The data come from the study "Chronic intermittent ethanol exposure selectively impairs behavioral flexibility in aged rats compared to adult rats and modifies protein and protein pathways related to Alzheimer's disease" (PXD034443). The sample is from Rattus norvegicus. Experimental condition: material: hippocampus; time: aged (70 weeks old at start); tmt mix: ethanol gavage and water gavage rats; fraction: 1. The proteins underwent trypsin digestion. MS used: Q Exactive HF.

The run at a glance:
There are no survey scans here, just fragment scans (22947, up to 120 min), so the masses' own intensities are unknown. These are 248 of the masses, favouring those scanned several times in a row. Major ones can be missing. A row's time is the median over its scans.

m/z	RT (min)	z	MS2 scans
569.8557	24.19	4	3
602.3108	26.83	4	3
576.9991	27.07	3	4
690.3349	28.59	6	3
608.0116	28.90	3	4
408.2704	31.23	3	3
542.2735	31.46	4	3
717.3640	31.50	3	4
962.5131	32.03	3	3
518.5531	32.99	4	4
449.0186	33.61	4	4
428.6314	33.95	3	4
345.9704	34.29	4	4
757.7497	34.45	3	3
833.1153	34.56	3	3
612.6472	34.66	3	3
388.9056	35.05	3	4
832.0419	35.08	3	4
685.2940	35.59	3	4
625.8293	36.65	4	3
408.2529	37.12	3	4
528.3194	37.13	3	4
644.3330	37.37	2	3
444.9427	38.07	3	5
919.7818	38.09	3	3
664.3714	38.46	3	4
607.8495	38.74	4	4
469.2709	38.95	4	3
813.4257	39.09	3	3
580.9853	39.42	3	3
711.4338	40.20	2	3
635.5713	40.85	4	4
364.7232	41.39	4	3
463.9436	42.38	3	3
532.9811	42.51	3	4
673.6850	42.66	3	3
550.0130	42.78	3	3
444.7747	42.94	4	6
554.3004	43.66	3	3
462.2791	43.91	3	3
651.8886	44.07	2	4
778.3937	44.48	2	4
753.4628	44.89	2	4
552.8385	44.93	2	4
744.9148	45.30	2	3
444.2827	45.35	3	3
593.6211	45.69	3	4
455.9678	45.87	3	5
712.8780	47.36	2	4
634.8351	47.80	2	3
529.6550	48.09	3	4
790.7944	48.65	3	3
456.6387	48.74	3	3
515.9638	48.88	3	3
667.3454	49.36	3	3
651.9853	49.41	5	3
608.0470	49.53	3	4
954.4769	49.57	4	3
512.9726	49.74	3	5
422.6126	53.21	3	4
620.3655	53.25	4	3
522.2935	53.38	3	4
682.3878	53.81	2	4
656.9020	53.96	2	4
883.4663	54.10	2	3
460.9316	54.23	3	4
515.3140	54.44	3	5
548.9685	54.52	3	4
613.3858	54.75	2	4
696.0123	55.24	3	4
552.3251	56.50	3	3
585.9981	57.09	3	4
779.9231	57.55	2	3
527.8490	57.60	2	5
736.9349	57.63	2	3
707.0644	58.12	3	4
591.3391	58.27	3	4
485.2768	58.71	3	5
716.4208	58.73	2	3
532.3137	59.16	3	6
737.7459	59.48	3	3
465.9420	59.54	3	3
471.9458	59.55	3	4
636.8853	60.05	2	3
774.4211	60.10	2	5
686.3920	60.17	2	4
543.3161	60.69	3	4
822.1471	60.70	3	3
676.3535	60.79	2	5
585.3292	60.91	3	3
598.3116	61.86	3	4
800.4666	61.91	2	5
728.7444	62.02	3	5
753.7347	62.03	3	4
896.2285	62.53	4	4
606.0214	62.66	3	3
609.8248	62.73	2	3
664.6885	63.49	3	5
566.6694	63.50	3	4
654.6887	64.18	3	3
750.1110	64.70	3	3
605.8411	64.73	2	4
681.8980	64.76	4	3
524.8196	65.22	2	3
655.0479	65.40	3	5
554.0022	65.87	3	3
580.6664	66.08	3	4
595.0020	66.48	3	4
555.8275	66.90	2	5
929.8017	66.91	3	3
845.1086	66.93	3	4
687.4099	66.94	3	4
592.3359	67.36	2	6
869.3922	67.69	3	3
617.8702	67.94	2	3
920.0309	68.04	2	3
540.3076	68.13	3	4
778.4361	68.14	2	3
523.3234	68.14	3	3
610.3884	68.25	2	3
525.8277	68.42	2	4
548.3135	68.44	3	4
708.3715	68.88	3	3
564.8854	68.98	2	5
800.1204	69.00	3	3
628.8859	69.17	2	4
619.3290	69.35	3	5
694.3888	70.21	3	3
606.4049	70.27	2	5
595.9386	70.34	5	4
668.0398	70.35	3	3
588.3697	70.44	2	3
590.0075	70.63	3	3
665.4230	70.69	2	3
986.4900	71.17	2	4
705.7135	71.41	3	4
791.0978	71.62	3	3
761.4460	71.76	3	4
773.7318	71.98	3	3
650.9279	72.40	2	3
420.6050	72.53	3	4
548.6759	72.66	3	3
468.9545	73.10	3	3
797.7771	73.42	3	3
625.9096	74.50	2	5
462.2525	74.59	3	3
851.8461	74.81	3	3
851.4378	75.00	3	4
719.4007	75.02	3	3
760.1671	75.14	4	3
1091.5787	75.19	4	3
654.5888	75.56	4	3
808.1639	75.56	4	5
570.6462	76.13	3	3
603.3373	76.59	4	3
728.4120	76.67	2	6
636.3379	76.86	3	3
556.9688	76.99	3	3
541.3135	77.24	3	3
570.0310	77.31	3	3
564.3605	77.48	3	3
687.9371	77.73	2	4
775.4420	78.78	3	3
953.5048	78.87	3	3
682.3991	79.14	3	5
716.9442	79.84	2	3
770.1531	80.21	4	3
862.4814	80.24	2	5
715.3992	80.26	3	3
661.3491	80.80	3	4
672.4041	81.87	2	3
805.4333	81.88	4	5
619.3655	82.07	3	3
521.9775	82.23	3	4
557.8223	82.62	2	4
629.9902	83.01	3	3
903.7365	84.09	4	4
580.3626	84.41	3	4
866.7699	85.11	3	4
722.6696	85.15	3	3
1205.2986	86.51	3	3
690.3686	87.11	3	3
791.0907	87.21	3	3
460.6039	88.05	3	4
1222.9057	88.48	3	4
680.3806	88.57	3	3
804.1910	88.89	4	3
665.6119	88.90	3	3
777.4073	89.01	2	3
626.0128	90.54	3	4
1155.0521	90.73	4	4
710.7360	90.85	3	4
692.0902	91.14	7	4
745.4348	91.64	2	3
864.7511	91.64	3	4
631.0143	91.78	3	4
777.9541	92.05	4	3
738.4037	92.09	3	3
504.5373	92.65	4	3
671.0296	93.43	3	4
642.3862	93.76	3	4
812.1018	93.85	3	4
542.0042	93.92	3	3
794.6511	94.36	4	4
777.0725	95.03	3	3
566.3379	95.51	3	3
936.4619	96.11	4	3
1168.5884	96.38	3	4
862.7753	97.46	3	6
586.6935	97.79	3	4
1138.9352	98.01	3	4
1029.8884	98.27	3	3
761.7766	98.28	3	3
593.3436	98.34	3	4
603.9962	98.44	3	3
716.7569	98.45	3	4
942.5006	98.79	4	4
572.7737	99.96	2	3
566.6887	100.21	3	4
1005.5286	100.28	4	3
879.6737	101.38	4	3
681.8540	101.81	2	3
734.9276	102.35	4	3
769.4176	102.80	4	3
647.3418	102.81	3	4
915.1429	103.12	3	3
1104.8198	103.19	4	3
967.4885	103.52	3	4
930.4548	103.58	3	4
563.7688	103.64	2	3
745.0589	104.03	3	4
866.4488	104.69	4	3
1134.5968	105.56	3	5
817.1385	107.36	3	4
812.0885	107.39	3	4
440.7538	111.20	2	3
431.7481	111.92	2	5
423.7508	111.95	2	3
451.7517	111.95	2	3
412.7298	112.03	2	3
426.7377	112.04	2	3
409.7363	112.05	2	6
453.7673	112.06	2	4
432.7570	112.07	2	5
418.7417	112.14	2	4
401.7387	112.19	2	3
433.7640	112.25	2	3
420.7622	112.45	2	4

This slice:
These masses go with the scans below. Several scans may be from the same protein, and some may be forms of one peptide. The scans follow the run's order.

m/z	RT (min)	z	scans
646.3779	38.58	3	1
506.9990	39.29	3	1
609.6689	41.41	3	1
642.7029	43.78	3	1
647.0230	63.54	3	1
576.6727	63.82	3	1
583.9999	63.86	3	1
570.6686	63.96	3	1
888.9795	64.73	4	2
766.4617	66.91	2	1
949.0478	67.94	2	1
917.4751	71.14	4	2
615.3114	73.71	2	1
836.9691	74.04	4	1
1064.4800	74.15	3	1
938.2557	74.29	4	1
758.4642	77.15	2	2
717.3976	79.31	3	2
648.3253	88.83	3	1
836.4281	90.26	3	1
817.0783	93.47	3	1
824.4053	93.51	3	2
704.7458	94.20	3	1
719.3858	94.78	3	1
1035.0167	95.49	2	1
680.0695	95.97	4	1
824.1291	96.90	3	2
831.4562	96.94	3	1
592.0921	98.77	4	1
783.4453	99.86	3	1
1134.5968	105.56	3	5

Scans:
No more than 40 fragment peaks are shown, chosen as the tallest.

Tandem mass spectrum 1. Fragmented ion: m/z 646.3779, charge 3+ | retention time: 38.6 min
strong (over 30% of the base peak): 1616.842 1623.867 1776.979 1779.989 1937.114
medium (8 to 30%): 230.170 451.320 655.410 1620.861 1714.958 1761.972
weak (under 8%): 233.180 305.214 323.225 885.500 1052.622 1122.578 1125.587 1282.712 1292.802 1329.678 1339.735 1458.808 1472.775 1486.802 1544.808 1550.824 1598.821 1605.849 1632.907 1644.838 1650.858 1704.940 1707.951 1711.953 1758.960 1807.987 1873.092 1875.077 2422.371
Leading candidate: (tmtpro)-GK(tmtpro)EETEGFK(tmtpro) (0.90)
Protein: Parafibromin (Cdc73, Q4V8C8)
Identified fragments:
451.320 → y1
655.410 → y3
885.500 → y5
1052.622 → b4
1282.712 → b6
1339.735 → b7
1486.802 → b8
1458.808 → a8
1937.114 → precursor
305.214 → tag ion

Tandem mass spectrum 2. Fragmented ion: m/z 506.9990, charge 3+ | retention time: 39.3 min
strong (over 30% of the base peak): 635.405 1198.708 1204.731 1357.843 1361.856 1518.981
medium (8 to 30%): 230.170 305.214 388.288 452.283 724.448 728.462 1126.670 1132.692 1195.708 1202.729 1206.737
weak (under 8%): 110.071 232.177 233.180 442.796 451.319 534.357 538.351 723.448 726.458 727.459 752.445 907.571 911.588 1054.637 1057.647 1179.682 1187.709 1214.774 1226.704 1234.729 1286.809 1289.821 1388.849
Leading candidate: unknown

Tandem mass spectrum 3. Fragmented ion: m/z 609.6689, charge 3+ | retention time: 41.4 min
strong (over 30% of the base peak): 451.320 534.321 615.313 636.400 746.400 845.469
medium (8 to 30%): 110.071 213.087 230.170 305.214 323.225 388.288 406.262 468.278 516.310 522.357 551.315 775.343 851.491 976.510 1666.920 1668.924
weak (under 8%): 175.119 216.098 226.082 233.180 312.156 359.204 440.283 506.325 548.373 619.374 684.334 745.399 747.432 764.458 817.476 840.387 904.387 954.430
Leading candidate: (tmtpro)-TQPDVMSQNAK(tmtpro) (0.99)
Protein: Serine/threonine-protein kinase SMG1 (Smg1, A0A8I6GK52)
Identified fragments:
451.320 → y1
522.357 → y2
636.400 → y3
764.458 → y4
851.491 → y5
406.262 → b1
534.321 → b2
746.400 → b4
845.469 → b5
976.510 → b6
619.374 → y3-NH3
747.432 → y4-NH3
516.310 → b2-H2O
506.325 → a2
817.476 → a5
213.087 → internal PD
216.098 → internal SQ
312.156 → internal PDV
305.214 → tag ion

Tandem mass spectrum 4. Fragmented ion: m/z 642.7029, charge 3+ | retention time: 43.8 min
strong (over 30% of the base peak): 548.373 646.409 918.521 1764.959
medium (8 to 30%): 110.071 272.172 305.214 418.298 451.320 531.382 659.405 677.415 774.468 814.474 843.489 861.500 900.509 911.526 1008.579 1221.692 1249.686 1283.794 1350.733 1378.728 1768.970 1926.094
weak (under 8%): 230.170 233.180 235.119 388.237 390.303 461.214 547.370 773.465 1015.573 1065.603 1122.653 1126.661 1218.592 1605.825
Leading candidate: (tmtpro)-LIDQSGPPHEPK(tmtpro) (0.99)
Protein: Double-stranded RNA-specific adenosine deaminase (Adar, P55266)
Identified fragments:
451.320 → y1
548.373 → y2
677.415 → y3
814.474 → y4
911.526 → y5
1008.579 → y6
1065.603 → y7
418.298 → b1
531.382 → b2
646.409 → b3
774.468 → b4
861.500 → b5
918.521 → b6
1015.573 → b7
1249.686 → b9
1378.728 → b10
659.405 → y3-H2O
843.489 → b5-H2O
900.509 → b6-H2O
390.303 → a1
1221.692 → a9
1350.733 → a10
1926.094 → precursor
235.119 → internal PH
461.214 → internal PPHE
110.071 → imm(H)
305.214 → tag ion

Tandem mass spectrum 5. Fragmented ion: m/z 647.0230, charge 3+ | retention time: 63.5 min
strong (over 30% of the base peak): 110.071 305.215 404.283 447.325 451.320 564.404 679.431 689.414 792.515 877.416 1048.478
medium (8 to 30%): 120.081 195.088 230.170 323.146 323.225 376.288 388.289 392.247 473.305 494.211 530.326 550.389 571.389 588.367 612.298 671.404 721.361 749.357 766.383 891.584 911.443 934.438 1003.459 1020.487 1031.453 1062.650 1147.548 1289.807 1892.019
Leading candidate: (tmtpro)-VC(triox)GHQGNVLDIK(tmtpro) (0.90)
Protein: Coronin (Coro2b, F1LMV9)
Identified fragments:
451.320 → y1
564.404 → y2
679.431 → y3
792.515 → y4
891.584 → y5
1062.650 → y7
404.283 → b1
612.298 → b3
749.357 → b4
877.416 → b5
934.438 → b6
1048.478 → b7
1147.548 → b8
1031.453 → b7-NH3
376.288 → a1
721.361 → a4
1020.487 → a7
195.088 → internal GH
323.146 → internal GHQ
110.071 → imm(H)
305.215 → tag ion

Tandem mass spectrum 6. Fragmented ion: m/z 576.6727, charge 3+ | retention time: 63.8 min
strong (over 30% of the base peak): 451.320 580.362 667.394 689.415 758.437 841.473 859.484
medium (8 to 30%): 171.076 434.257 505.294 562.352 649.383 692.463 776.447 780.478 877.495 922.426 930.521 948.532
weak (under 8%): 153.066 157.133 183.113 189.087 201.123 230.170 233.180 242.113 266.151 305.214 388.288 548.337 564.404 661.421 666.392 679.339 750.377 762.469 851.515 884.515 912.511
Leading candidate: (tmtpro)-EAALSTALSEK(tmtpro) (0.99)
Protein: Prelamin-A/C (Lmna, P48679)
Identified fragments:
451.320 → y1
580.362 → y2
667.394 → y3
780.478 → y4
851.515 → y5
434.257 → b1
505.294 → b2
689.415 → b4
776.447 → b5
877.495 → b6
948.532 → b7
562.352 → y2-H2O
649.383 → y3-H2O
762.469 → y4-H2O
758.437 → b5-H2O
859.484 → b6-H2O
930.521 → b7-H2O
548.337 → a3
661.421 → a4
171.076 → internal ST-H2O
183.113 → internal LS-H2O
189.087 → internal ST
201.123 → internal LS
305.214 → tag ion

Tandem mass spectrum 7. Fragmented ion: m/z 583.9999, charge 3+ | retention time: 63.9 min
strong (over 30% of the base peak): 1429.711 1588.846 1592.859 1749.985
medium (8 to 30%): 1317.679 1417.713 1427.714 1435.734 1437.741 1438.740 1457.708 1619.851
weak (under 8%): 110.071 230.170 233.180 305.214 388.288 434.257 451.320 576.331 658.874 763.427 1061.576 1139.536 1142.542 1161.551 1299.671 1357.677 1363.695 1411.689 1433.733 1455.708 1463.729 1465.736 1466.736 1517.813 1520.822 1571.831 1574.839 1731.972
Leading candidate: no reliable match

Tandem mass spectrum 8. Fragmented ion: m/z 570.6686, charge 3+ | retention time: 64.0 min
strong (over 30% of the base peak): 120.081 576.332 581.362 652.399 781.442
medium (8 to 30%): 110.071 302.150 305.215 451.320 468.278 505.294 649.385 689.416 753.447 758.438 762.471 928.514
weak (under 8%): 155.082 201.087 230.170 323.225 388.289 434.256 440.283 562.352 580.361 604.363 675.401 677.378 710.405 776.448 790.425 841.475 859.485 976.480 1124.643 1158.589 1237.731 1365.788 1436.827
Leading candidate: (tmtpro)-EAALSTALS(-h2o)EK(tmtpro) (0.45); or (tmtpro)-EAALST(-h2o)ALSEK(tmtpro) (0.40); or something unlisted (0.15)
Protein: Prelamin-A/C (Lmna, P48679)
Identified fragments under the best match:
451.320 → y1
580.361 → y2
649.385 → y3
762.471 → y4
434.256 → b1
505.294 → b2
576.332 → b3
689.416 → b4
776.448 → b5
562.352 → y2-H2O
758.438 → b5-H2O
859.485 → b6-H2O
305.215 → tag ion

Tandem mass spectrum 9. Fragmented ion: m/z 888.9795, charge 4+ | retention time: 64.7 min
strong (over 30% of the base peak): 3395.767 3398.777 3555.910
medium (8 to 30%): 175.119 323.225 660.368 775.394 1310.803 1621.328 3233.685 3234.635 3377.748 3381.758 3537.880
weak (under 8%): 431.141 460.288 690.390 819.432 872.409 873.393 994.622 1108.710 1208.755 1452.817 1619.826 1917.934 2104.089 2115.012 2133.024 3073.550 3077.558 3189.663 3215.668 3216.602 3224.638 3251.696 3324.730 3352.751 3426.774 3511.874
Leading candidate: not identified

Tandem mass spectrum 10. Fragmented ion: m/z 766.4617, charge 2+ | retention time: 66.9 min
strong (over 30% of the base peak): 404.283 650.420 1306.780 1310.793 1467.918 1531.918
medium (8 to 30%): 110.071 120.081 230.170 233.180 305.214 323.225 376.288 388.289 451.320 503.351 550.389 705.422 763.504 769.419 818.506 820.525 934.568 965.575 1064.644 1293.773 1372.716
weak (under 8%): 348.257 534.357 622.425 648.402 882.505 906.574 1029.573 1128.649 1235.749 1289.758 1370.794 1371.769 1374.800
Leading candidate: (tmtpro)-VVFLGNM(ox)K(tmtpro) (0.99)
Protein: Coronin (Coro2b, F1LMV9)
Identified fragments:
451.320 → y1
769.419 → y4
882.505 → y5
1029.573 → y6
1128.649 → y7
404.283 → b1
503.351 → b2
650.420 → b3
763.504 → b4
820.525 → b5
934.568 → b6
534.357 → y2-CH4SO
648.402 → y3-CH4SO
705.422 → y4-CH4SO
818.506 → y5-CH4SO
965.575 → y6-CH4SO
1064.644 → y7-CH4SO
376.288 → a1
622.425 → a3
906.574 → a6
1531.918 → precursor
120.081 → imm(F)
305.214 → tag ion

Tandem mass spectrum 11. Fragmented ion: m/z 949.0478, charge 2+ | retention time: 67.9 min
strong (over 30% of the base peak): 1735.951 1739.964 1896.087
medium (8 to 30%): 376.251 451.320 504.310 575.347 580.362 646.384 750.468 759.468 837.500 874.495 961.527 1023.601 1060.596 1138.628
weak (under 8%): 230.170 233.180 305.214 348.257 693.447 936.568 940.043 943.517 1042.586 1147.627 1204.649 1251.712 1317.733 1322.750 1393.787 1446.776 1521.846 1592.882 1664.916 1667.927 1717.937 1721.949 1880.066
Leading candidate: (tmtpro)-AQAALDSVSGLEK(tmtpro) (0.99)
Protein: Huntingtin-interacting protein 1-related protein (Hip1r, Q99PW9)
Identified fragments:
451.320 → y1
580.362 → y2
693.447 → y3
750.468 → y4
837.500 → y5
936.568 → y6
1023.601 → y7
1138.628 → y8
1251.712 → y9
1322.750 → y10
1393.787 → y11
1521.846 → y12
376.251 → b1
504.310 → b2
575.347 → b3
646.384 → b4
759.468 → b5
874.495 → b6
961.527 → b7
1060.596 → b8
1147.627 → b9
1204.649 → b10
1317.733 → b11
1446.776 → b12
943.517 → b7-H2O
1042.586 → b8-H2O
348.257 → a1
940.043 → precursor-H2O++
305.214 → tag ion

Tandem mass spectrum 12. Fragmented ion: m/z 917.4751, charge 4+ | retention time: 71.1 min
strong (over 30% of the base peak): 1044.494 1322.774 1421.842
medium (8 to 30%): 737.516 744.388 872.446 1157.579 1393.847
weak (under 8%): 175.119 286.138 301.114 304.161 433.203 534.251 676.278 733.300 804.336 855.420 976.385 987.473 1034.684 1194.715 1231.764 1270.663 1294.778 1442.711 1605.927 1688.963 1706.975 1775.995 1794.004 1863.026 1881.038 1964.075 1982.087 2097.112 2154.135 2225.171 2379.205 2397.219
Leading candidate: (tmtpro)-K(tmtpro)PSLC(cam)QVPSTSSTDGAGDLLGDQPLTEER (0.99)
Protein: Rho GTPase-activating protein 39 (Arhgap39, A6HSD4)
Identified fragments:
175.119 → y1
304.161 → y2
433.203 → y3
534.251 → y4
744.388 → y6
872.446 → y7
987.473 → y8
1044.494 → y9
1157.579 → y10
1270.663 → y11
1442.711 → y13
737.516 → b1
1034.684 → b4
1194.715 → b5
1322.774 → b6
1421.842 → b7
1605.927 → b9
1706.975 → b10
1794.004 → b11
1881.038 → b12
1982.087 → b13
2097.112 → b14
2154.135 → b15
2225.171 → b16
2397.219 → b18
855.420 → y7-NH3
1688.963 → b10-H2O
1775.995 → b11-H2O
1863.026 → b12-H2O
1964.075 → b13-H2O
2379.205 → b18-H2O
1294.778 → a6
1393.847 → a7
286.138 → internal PST
301.114 → internal GDQ

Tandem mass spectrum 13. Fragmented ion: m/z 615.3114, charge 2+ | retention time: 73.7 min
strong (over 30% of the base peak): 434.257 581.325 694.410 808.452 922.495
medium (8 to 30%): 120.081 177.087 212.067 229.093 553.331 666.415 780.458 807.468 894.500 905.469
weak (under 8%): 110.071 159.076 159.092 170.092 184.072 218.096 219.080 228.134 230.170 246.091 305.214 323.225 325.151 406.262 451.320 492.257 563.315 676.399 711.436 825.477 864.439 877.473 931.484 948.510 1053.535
Leading candidate: (tmtpro)-EFLNNMSA (0.99)
Protein: Lysophospholipase D GDPD1 (Gdpd1, Q0VGK4)
Identified fragments:
177.087 → y2
434.257 → b1
581.325 → b2
694.410 → b3
808.452 → b4
922.495 → b5
1053.535 → b6
159.076 → y2-H2O
563.315 → b2-H2O
676.399 → b3-H2O
905.469 → b5-NH3
406.262 → a1
553.331 → a2
666.415 → a3
780.458 → a4
894.500 → a5
218.096 → internal NM-CO
219.080 → internal MS
228.134 → internal LN
229.093 → internal NN
246.091 → internal NM
120.081 → imm(F)
305.214 → tag ion

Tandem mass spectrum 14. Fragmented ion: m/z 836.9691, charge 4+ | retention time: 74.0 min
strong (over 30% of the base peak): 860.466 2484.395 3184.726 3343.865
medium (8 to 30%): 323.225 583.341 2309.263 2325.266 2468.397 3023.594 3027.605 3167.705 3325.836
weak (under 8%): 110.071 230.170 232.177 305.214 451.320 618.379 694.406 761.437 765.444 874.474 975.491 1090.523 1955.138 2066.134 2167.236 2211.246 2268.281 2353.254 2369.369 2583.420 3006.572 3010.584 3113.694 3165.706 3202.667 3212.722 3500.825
Leading candidate: (tmtpro)-ELVDDSITNVK(tmtpro)K(tmtpro)DDPMLLSSGR (0.90)
Protein: Protein-L-isoaspartate(D-aspartate) O-methyltransferase (Pcmt1, P22062)
Identified fragments:
860.466 → y8
975.491 → y9
1090.523 → y10
1955.138 → y12
761.437 → b4
3113.694 → b20
2468.397 → b14-NH3
305.214 → tag ion

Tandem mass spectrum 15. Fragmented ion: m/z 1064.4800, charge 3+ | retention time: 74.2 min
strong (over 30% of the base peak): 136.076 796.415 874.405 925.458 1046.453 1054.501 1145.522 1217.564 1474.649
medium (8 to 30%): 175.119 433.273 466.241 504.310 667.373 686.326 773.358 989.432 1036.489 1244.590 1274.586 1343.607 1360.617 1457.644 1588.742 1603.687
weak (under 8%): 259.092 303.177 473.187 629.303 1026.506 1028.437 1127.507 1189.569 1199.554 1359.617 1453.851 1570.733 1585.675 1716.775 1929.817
Leading candidate: (tmtpro)-QAYEEEYGSNLEDDVVGDTSGYYQR (0.99)
Protein: Annexin A5 (Anxa5, P14668)
Identified fragments:
175.119 → y1
303.177 → y2
466.241 → y3
629.303 → y4
686.326 → y5
773.358 → y6
874.405 → y7
989.432 → y8
1046.453 → y9
1145.522 → y10
1244.590 → y11
1359.617 → y12
1474.649 → y13
1603.687 → y14
1716.775 → y15
433.273 → b1
504.310 → b2
667.373 → b3
796.415 → b4
925.458 → b5
1054.501 → b6
1217.564 → b7
1274.586 → b8
1588.742 → b11
1028.437 → y9-H2O
1127.507 → y10-H2O
1585.675 → y14-H2O
1036.489 → b6-H2O
1199.554 → b7-H2O
1343.607 → b9-H2O
1457.644 → b10-H2O
1570.733 → b11-H2O
1929.817 → b14-H2O
1026.506 → a6
1189.569 → a7
259.092 → internal EE
473.187 → internal LEDD
136.076 → imm(Y)

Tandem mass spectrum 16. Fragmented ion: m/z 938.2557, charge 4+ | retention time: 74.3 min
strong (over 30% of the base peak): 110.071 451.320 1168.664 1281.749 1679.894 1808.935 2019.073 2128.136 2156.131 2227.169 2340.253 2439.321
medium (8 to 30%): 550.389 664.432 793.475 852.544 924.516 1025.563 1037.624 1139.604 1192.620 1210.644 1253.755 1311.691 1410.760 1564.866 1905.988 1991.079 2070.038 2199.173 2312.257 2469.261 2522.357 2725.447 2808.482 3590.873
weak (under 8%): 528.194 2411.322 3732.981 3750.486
Leading candidate: (tmtpro)-K(tmtpro)DGQMLPGEDEPLHALVTANTMENVK(tmtpro) (0.99)
Protein: Splicing factor 1 (Sf1, F1LM37)
Identified fragments:
451.320 → y1
550.389 → y2
664.432 → y3
793.475 → y4
924.516 → y5
1025.563 → y6
1139.604 → y7
1210.644 → y8
1311.691 → y9
1410.760 → y10
2469.261 → y20
852.544 → b2
1037.624 → b4
1168.664 → b5
1281.749 → b6
1564.866 → b9
1679.894 → b10
1808.935 → b11
1905.988 → b12
2019.073 → b13
2156.131 → b14
2227.169 → b15
2340.253 → b16
2439.321 → b17
2725.447 → b20
2522.357 → b18-H2O
2808.482 → b21-H2O
1253.755 → a6
1991.079 → a13
2128.136 → a14
2199.173 → a15
2312.257 → a16
2411.322 → a17
528.194 → internal PGEDE
110.071 → imm(H)

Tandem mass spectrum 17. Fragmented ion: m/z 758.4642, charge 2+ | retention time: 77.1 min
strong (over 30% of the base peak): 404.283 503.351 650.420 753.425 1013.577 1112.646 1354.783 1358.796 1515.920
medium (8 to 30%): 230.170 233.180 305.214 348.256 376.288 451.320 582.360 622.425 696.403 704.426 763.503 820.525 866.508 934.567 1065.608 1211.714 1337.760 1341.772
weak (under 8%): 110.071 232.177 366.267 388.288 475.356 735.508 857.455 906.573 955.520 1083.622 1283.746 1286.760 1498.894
Against scan 10, the neutral mass is about 15.99 Da lighter. Shared peaks include scan 10's b1, b2, b3, b4, b5, b6 and y1. Shifted by that mass: that scan's y4 to 753.425, y5 to 866.508, y6 to 1013.577, y7 to 1112.646.
Leading candidate: (tmtpro)-VVFLGNMK(tmtpro) (0.99)
Protein: Coronin (Coro2b, F1LMV9)
Identified fragments:
451.320 → y1
582.360 → y2
696.403 → y3
753.425 → y4
866.508 → y5
1013.577 → y6
1112.646 → y7
404.283 → b1
503.351 → b2
650.420 → b3
763.503 → b4
820.525 → b5
934.567 → b6
1065.608 → b7
376.288 → a1
475.356 → a2
622.425 → a3
735.508 → a4
906.573 → a6
1515.920 → precursor
305.214 → tag ion

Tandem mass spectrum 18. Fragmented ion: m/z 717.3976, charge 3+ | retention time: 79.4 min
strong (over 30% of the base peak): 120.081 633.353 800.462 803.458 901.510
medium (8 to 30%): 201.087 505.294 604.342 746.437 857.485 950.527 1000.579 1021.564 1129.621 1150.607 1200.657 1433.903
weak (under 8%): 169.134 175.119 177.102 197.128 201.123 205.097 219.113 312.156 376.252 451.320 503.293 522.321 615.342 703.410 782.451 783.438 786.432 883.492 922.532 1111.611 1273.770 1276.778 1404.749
Leading candidate: (tmtpro)-AEQLGFAEVTPVTGASLR (0.99)
Protein: Double-stranded RNA-specific adenosine deaminase (Adar, P55266)
Identified fragments:
175.119 → y1
503.293 → y5
604.342 → y6
703.410 → y7
800.462 → y8
901.510 → y9
1000.579 → y10
1129.621 → y11
1200.657 → y12
1404.749 → y14
376.252 → b1
505.294 → b2
633.353 → b3
746.437 → b4
803.458 → b5
950.527 → b6
1021.564 → b7
1150.607 → b8
782.451 → y8-H2O
783.438 → y8-NH3
883.492 → y9-H2O
1111.611 → y11-H2O
615.342 → b3-H2O
786.432 → b5-NH3
922.532 → a6
169.134 → internal PV-CO
177.102 → internal GF-CO
197.128 → internal PV
201.087 → internal AE
201.123 → internal VT
205.097 → internal GF
219.113 → internal FA
120.081 → imm(F)

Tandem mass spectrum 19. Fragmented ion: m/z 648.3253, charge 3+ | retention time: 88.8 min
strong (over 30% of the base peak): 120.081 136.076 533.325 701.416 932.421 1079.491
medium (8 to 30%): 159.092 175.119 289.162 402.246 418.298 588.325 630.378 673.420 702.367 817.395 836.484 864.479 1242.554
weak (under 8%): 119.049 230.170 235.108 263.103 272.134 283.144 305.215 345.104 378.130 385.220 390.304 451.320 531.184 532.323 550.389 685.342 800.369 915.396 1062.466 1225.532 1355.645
Leading candidate: (tmtpro)-IDPAYFDDNWLNR (0.99)
Protein: Protein Hook homolog 3 (Hook3, A0A8I5ZWS4)
Identified fragments:
175.119 → y1
289.162 → y2
402.246 → y3
588.325 → y4
702.367 → y5
817.395 → y6
932.421 → y7
1079.491 → y8
1242.554 → y9
418.298 → b1
533.325 → b2
630.378 → b3
701.416 → b4
864.479 → b5
1355.645 → b9
272.134 → y2-NH3
385.220 → y3-NH3
685.342 → y5-NH3
800.369 → y6-NH3
915.396 → y7-NH3
1062.466 → y8-NH3
1225.532 → y9-NH3
390.304 → a1
673.420 → a4
836.484 → a5
235.108 → internal AY
263.103 → internal FD
345.104 → internal DDN
378.130 → internal FDD
531.184 → internal DDNW
120.081 → imm(F)
136.076 → imm(Y)
159.092 → imm(W)
305.215 → tag ion

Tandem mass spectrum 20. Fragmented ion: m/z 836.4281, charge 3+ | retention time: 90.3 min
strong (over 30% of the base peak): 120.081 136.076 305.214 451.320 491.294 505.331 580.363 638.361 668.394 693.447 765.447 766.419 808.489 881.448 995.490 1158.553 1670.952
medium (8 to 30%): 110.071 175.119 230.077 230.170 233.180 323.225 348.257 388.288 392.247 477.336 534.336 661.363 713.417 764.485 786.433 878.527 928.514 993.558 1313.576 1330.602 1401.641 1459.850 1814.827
Leading candidate: (tmtpro)-WFQDNYGDAIDNALEK(tmtpro) (0.99)
Protein: Serine/threonine-protein kinase SMG1 (Smg1, A0A8I6GK52)
Identified fragments:
451.320 → y1
580.363 → y2
693.447 → y3
764.485 → y4
878.527 → y5
993.558 → y6
491.294 → b1
638.361 → b2
766.419 → b3
881.448 → b4
995.490 → b5
1158.553 → b6
1330.602 → b8
1401.641 → b9
1814.827 → b13
1313.576 → b8-NH3
230.077 → internal DN
120.081 → imm(F)
136.076 → imm(Y)
305.214 → tag ion

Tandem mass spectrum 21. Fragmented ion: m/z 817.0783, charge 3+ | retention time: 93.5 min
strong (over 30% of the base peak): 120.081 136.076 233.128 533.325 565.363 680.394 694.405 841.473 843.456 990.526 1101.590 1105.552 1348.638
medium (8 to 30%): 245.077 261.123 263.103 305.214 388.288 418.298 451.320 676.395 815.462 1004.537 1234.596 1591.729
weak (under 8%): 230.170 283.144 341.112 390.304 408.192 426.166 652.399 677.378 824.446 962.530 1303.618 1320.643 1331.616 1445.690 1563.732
Leading candidate: (tmtpro)-IDFYFDENPYFENK(tmtpro) (0.99)
Protein: Protein SET (Set, Q63945)
Identified fragments:
451.320 → y1
565.363 → y2
694.405 → y3
841.473 → y4
1004.537 → y5
1101.590 → y6
418.298 → b1
533.325 → b2
680.394 → b3
843.456 → b4
990.526 → b5
1105.552 → b6
1234.596 → b7
1348.638 → b8
1445.690 → b9
676.395 → y3-H2O
677.378 → y3-NH3
824.446 → y4-NH3
1331.616 → b8-NH3
1591.729 → b10-NH3
390.304 → a1
652.399 → a3
815.462 → a4
962.530 → a5
1320.643 → a8
233.128 → internal PY-CO
245.077 → internal DE
261.123 → internal PY
263.103 → internal DF
408.192 → internal PYF
426.166 → internal DFY
120.081 → imm(F)
136.076 → imm(Y)
305.214 → tag ion

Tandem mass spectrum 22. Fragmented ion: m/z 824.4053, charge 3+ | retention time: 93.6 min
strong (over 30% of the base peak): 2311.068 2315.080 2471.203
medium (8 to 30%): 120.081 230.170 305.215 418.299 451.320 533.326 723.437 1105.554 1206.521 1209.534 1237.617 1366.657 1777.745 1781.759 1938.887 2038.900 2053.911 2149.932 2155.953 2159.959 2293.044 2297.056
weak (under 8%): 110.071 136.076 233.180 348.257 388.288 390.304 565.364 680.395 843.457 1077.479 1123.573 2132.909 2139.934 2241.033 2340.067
Leading candidate: no reliable match

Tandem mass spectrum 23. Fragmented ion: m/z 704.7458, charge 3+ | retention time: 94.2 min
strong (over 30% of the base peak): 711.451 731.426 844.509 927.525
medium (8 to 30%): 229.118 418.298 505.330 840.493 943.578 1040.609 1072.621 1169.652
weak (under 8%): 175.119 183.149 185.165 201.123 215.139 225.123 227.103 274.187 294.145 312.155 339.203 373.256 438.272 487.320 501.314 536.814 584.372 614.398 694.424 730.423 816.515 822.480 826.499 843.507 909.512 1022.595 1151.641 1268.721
Leading candidate: (tmtpro)-LSPEIVELSEPLQVVR (0.99)
Protein: Transmembrane prolyl 4-hydroxylase (P4htm, A6I372)
Identified fragments:
175.119 → y1
274.187 → y2
373.256 → y3
501.314 → y4
614.398 → y5
711.451 → y6
840.493 → y7
927.525 → y8
1040.609 → y9
1169.652 → y10
1268.721 → y11
418.298 → b1
505.330 → b2
731.426 → b4
844.509 → b5
943.578 → b6
1072.621 → b7
694.424 → y6-NH3
822.480 → y7-H2O
909.512 → y8-H2O
1022.595 → y9-H2O
1151.641 → y10-H2O
487.320 → b2-H2O
584.372 → b3-H2O
826.499 → b5-H2O
816.515 → a5
201.123 → internal LS
227.103 → internal PE
229.118 → internal VE
339.203 → internal PLQ
438.272 → internal PLQV

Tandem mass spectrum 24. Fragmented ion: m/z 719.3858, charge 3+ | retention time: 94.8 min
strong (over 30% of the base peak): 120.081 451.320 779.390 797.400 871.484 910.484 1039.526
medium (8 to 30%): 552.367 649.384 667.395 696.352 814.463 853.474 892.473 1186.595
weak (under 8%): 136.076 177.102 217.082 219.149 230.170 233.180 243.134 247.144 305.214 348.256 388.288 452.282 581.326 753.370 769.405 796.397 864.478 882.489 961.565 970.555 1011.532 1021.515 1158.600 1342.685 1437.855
Leading candidate: (tmtpro)-FEDTLEFVGFDTK(tmtpro) (0.99)
Protein: Cullin-4B (Cul4b, A6JMK5)
Identified fragments:
451.320 → y1
552.367 → y2
667.395 → y3
814.463 → y4
871.484 → y5
970.555 → y6
452.282 → b1
581.326 → b2
696.352 → b3
797.400 → b4
910.484 → b5
1039.526 → b6
1186.595 → b7
1342.685 → b9
649.384 → y3-H2O
853.474 → y5-H2O
779.390 → b4-H2O
892.473 → b5-H2O
1021.515 → b6-H2O
769.405 → a4
882.489 → a5
1011.532 → a6
1158.600 → a7
217.082 → internal DT
219.149 → internal FV-CO
243.134 → internal LE
247.144 → internal FV
120.081 → imm(F)
305.214 → tag ion

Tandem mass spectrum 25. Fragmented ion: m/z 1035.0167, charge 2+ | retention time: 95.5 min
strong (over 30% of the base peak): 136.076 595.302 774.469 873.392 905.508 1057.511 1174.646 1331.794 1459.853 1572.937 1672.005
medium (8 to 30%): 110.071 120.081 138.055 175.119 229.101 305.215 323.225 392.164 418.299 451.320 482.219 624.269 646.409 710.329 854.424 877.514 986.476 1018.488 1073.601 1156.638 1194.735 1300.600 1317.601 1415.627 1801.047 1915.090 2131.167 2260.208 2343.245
Leading candidate: (tmtpro)-ILDQMPATPSSPMYVD (0.90)
Protein: mitogen-activated protein kinase kinase (Map2k4, A0ABK0L269)
Identified fragments:
624.269 → y5
418.299 → b1
646.409 → b3
774.469 → b4
905.508 → b5
1073.601 → b7
1174.646 → b8
1156.638 → b8-H2O
877.514 → a5
392.164 → internal PMY
136.076 → imm(Y)
305.215 → tag ion

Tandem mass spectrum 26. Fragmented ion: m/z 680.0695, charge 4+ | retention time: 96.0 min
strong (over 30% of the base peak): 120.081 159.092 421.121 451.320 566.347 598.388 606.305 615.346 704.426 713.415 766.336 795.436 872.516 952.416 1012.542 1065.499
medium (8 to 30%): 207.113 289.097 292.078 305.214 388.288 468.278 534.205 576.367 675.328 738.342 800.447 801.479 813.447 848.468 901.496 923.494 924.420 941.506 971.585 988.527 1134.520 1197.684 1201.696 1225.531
Leading candidate: (tmtpro)-EGDC(cam)WIC(cam)MELMSTSFDK(tmtpro) (0.99)
Protein: mitogen-activated protein kinase kinase (Map2k4, A0ABK0L269)
Identified fragments:
451.320 → y1
566.347 → y2
713.415 → y3
800.447 → y4
901.496 → y5
988.527 → y6
606.305 → b3
766.336 → b4
952.416 → b5
1065.499 → b6
1225.531 → b7
738.342 → a4
924.420 → a5
292.078 → internal C(cam)M
421.121 → internal C(cam)ME
534.205 → internal IC(cam)ME
120.081 → imm(F)
159.092 → imm(W)
305.214 → tag ion

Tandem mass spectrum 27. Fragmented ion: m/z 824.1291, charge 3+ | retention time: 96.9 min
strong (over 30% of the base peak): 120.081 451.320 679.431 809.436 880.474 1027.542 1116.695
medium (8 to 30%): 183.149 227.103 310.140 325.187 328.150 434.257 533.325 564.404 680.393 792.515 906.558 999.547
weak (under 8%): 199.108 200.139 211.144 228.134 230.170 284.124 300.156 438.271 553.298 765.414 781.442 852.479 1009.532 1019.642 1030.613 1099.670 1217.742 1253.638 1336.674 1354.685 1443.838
Leading candidate: (tmtpro)-EVFEAFPETPINIDIK(tmtpro) (0.99)
Protein: Lysophospholipase D GDPD1 (Gdpd1, Q0VGK4)
Identified fragments:
451.320 → y1
564.404 → y2
679.431 → y3
792.515 → y4
906.558 → y5
1019.642 → y6
1116.695 → y7
1217.742 → y8
1443.838 → y10
434.257 → b1
533.325 → b2
680.393 → b3
809.436 → b4
880.474 → b5
1027.542 → b6
1253.638 → b8
1354.685 → b9
1099.670 → y7-NH3
1009.532 → b6-H2O
1336.674 → b9-H2O
781.442 → a4
852.479 → a5
999.547 → a6
183.149 → internal PI-CO
199.108 → internal TP
200.139 → internal IN-CO
211.144 → internal PI
227.103 → internal PE
228.134 → internal IN
310.140 → internal PET-H2O
325.187 → internal PIN
328.150 → internal PET
438.271 → internal PINI
553.298 → internal PINID
120.081 → imm(F)

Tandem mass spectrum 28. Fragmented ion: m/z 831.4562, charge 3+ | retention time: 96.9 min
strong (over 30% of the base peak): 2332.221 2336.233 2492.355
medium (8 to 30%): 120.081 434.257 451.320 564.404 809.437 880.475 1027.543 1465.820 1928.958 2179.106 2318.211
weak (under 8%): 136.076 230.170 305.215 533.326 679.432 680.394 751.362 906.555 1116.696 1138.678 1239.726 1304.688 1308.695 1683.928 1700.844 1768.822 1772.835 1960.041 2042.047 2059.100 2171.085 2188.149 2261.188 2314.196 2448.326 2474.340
Relative to scan 27, the neutral mass is about 21.98 Da heavier. Recurring here: that scan's b4, b5, b6, y1, y2, y3, y5 and y7. Shifted by that mass: that scan's y10 to 1465.820.
Leading candidate: (tmtpro)-EVFEAFPETPINIDIK(tmtpro) with a sodium ion in place of a proton (+21.982 Da) (unlocalised) (0.90)
Protein: Lysophospholipase D GDPD1 (Gdpd1, Q0VGK4)
Identified fragments:
451.320 → y1
564.404 → y2
679.432 → y3
906.555 → y5
1116.696 → y7
1465.820 → y10
1683.928 → y12
1960.041 → y14
2059.100 → y15
434.257 → b1
533.326 → b2
680.394 → b3
809.437 → b4
880.475 → b5
1027.543 → b6
1700.844 → b12
1928.958 → b14
2042.047 → b15
2492.355 → precursor
120.081 → imm(F)
305.215 → tag ion

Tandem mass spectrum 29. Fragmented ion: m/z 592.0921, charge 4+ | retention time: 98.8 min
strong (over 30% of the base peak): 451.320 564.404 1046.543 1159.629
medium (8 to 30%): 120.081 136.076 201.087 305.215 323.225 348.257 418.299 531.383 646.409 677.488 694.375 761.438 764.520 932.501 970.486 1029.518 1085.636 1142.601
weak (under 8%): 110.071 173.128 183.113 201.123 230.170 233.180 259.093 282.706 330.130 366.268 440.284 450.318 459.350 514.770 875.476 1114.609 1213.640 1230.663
Leading candidate: (tmtpro)-LLDDNGNIAEELSILK(tmtpro) (0.99)
Protein: Selenoprotein F (Selenof, Q923V8)
Identified fragments:
451.320 → y1
564.404 → y2
282.706 → y2++
677.488 → y3
764.520 → y4
418.299 → b1
531.383 → b2
646.409 → b3
761.438 → b4
875.476 → b5
932.501 → b6
1046.543 → b7
1159.629 → b8
1230.663 → b9
1029.518 → b7-NH3
1142.601 → b8-NH3
1213.640 → b9-NH3
173.128 → internal LS-CO
183.113 → internal LS-H2O
201.087 → internal AE
201.123 → internal LS
259.093 → internal EE
330.130 → internal AEE
305.215 → tag ion

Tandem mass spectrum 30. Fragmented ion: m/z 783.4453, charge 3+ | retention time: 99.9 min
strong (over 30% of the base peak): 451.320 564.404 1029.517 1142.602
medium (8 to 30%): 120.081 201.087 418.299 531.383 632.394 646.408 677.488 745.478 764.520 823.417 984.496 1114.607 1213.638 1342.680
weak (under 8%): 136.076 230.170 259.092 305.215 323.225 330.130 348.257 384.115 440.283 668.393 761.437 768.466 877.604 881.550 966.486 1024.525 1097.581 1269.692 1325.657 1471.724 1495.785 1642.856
Leading candidate: (tmtpro)-LLDDN(-nh3)GNIAEELSILK(tmtpro) (0.35); or (tmtpro)-LLDDNGN(-nh3)IAEELSILK(tmtpro) (0.35); or something unlisted (0.30)
Protein: Selenoprotein F (Selenof, Q923V8), if the peptide is right
Identified fragments under the best match:
451.320 → y1
564.404 → y2
677.488 → y3
764.520 → y4
877.604 → y5
418.299 → b1
531.383 → b2
646.408 → b3
761.437 → b4
1029.517 → b7
1142.602 → b8
1213.638 → b9
1342.680 → b10
1471.724 → b11
1325.657 → b10-NH3
1114.607 → a8
201.087 → internal AE
259.092 → internal EE
330.130 → internal AEE
384.115 → internal DN(-nh3)GN
305.215 → tag ion

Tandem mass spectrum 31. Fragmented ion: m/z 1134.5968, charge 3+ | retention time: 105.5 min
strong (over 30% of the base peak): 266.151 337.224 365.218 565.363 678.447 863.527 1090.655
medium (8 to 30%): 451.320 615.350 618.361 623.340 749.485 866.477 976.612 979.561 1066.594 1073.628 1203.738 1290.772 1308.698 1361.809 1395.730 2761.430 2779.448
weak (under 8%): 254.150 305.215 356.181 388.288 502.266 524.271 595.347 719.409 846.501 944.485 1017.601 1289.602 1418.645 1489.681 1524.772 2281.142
Leading candidate: no reliable match

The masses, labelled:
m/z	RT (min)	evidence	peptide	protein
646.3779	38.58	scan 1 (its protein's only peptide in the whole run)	(tmtpro)-GK(tmtpro)EETEGFK(tmtpro)	Cdc73 (rests on one peptide)
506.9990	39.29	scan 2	unlabelled	-
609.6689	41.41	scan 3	(tmtpro)-TQPDVMSQNAK(tmtpro)	Smg1
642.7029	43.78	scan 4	(tmtpro)-LIDQSGPPHEPK(tmtpro)	Adar
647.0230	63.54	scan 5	(tmtpro)-VC(triox)GHQGNVLDIK(tmtpro)	Coro2b
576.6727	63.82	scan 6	(tmtpro)-EAALSTALSEK(tmtpro)	Lmna
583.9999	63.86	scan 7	unlabelled	-
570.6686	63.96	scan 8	(tmtpro)-EAALSTALS(-h2o)EK(tmtpro) (site uncertain)	Lmna
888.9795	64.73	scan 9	unlabelled	-
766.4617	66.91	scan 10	(tmtpro)-VVFLGNM(ox)K(tmtpro)	Coro2b
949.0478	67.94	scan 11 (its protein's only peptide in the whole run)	(tmtpro)-AQAALDSVSGLEK(tmtpro)	Hip1r (rests on one peptide)
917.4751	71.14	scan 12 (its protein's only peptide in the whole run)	(tmtpro)-K(tmtpro)PSLC(cam)QVPSTSSTDGAGDLLGDQPLTEER	Arhgap39 (rests on one peptide)
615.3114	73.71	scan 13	(tmtpro)-EFLNNMSA	Gdpd1
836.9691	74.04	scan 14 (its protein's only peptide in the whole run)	(tmtpro)-ELVDDSITNVK(tmtpro)K(tmtpro)DDPMLLSSGR	Pcmt1 (rests on one peptide)
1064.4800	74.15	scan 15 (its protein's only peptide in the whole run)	(tmtpro)-QAYEEEYGSNLEDDVVGDTSGYYQR	Anxa5 (rests on one peptide)
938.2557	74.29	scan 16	(tmtpro)-K(tmtpro)DGQMLPGEDEPLHALVTANTMENVK(tmtpro)	Sf1
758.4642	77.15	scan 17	(tmtpro)-VVFLGNMK(tmtpro)	Coro2b
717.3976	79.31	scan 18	(tmtpro)-AEQLGFAEVTPVTGASLR	Adar
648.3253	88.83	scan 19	(tmtpro)-IDPAYFDDNWLNR	Hook3
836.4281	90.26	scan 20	(tmtpro)-WFQDNYGDAIDNALEK(tmtpro)	Smg1
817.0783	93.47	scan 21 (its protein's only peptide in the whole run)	(tmtpro)-IDFYFDENPYFENK(tmtpro)	Set (rests on one peptide)
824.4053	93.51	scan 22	unlabelled	-
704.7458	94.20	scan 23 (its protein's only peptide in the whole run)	(tmtpro)-LSPEIVELSEPLQVVR	P4htm (rests on one peptide)
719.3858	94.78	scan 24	(tmtpro)-FEDTLEFVGFDTK(tmtpro)	Cul4b
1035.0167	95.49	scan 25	(tmtpro)-ILDQMPATPSSPMYVD	Map2k4
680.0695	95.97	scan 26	(tmtpro)-EGDC(cam)WIC(cam)MELMSTSFDK(tmtpro)	Map2k4
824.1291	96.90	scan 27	(tmtpro)-EVFEAFPETPINIDIK(tmtpro)	Gdpd1
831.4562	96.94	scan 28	(tmtpro)-EVFEAFPETPINIDIK(tmtpro) plus a sodium ion in place of a proton (+21.982 Da), site not determined	Gdpd1
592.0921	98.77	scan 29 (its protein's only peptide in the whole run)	(tmtpro)-LLDDNGNIAEELSILK(tmtpro)	Selenof (rests on one peptide)
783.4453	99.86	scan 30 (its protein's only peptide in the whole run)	(tmtpro)-LLDDN(-nh3)GNIAEELSILK(tmtpro) (only a guess)	Selenof, if the peptide is right (rests on one peptide)
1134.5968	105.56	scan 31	unlabelled	-

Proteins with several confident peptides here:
- Scans 3 and 20: 2 peptides of Serine/threonine-protein kinase SMG1 (Smg1, A0A8I6GK52). These scans cover residues 2037-2052 and 3547-3557 of its 3658 residues.
- Scans 4 and 18: 2 peptides of Double-stranded RNA-specific adenosine deaminase (Adar, P55266). These scans cover residues 692-703 and 745-762 of its 1175 residues.
- Scans 5, 10 and 17: 2 peptides of Coronin (Coro2b, F1LMV9). These scans cover residues 83-94 and 228-235 of its 480 residues.
- Scans 13, 27 and 28: 2 peptides of Lysophospholipase D GDPD1 (Gdpd1, Q0VGK4). These scans cover residues 138-153 and 307-314 of its 314 residues.
- Scans 25 and 26: 2 peptides of mitogen-activated protein kinase kinase (Map2k4, A0ABK0L269). These scans cover residues 207-223 and 420-435 of its 435 residues.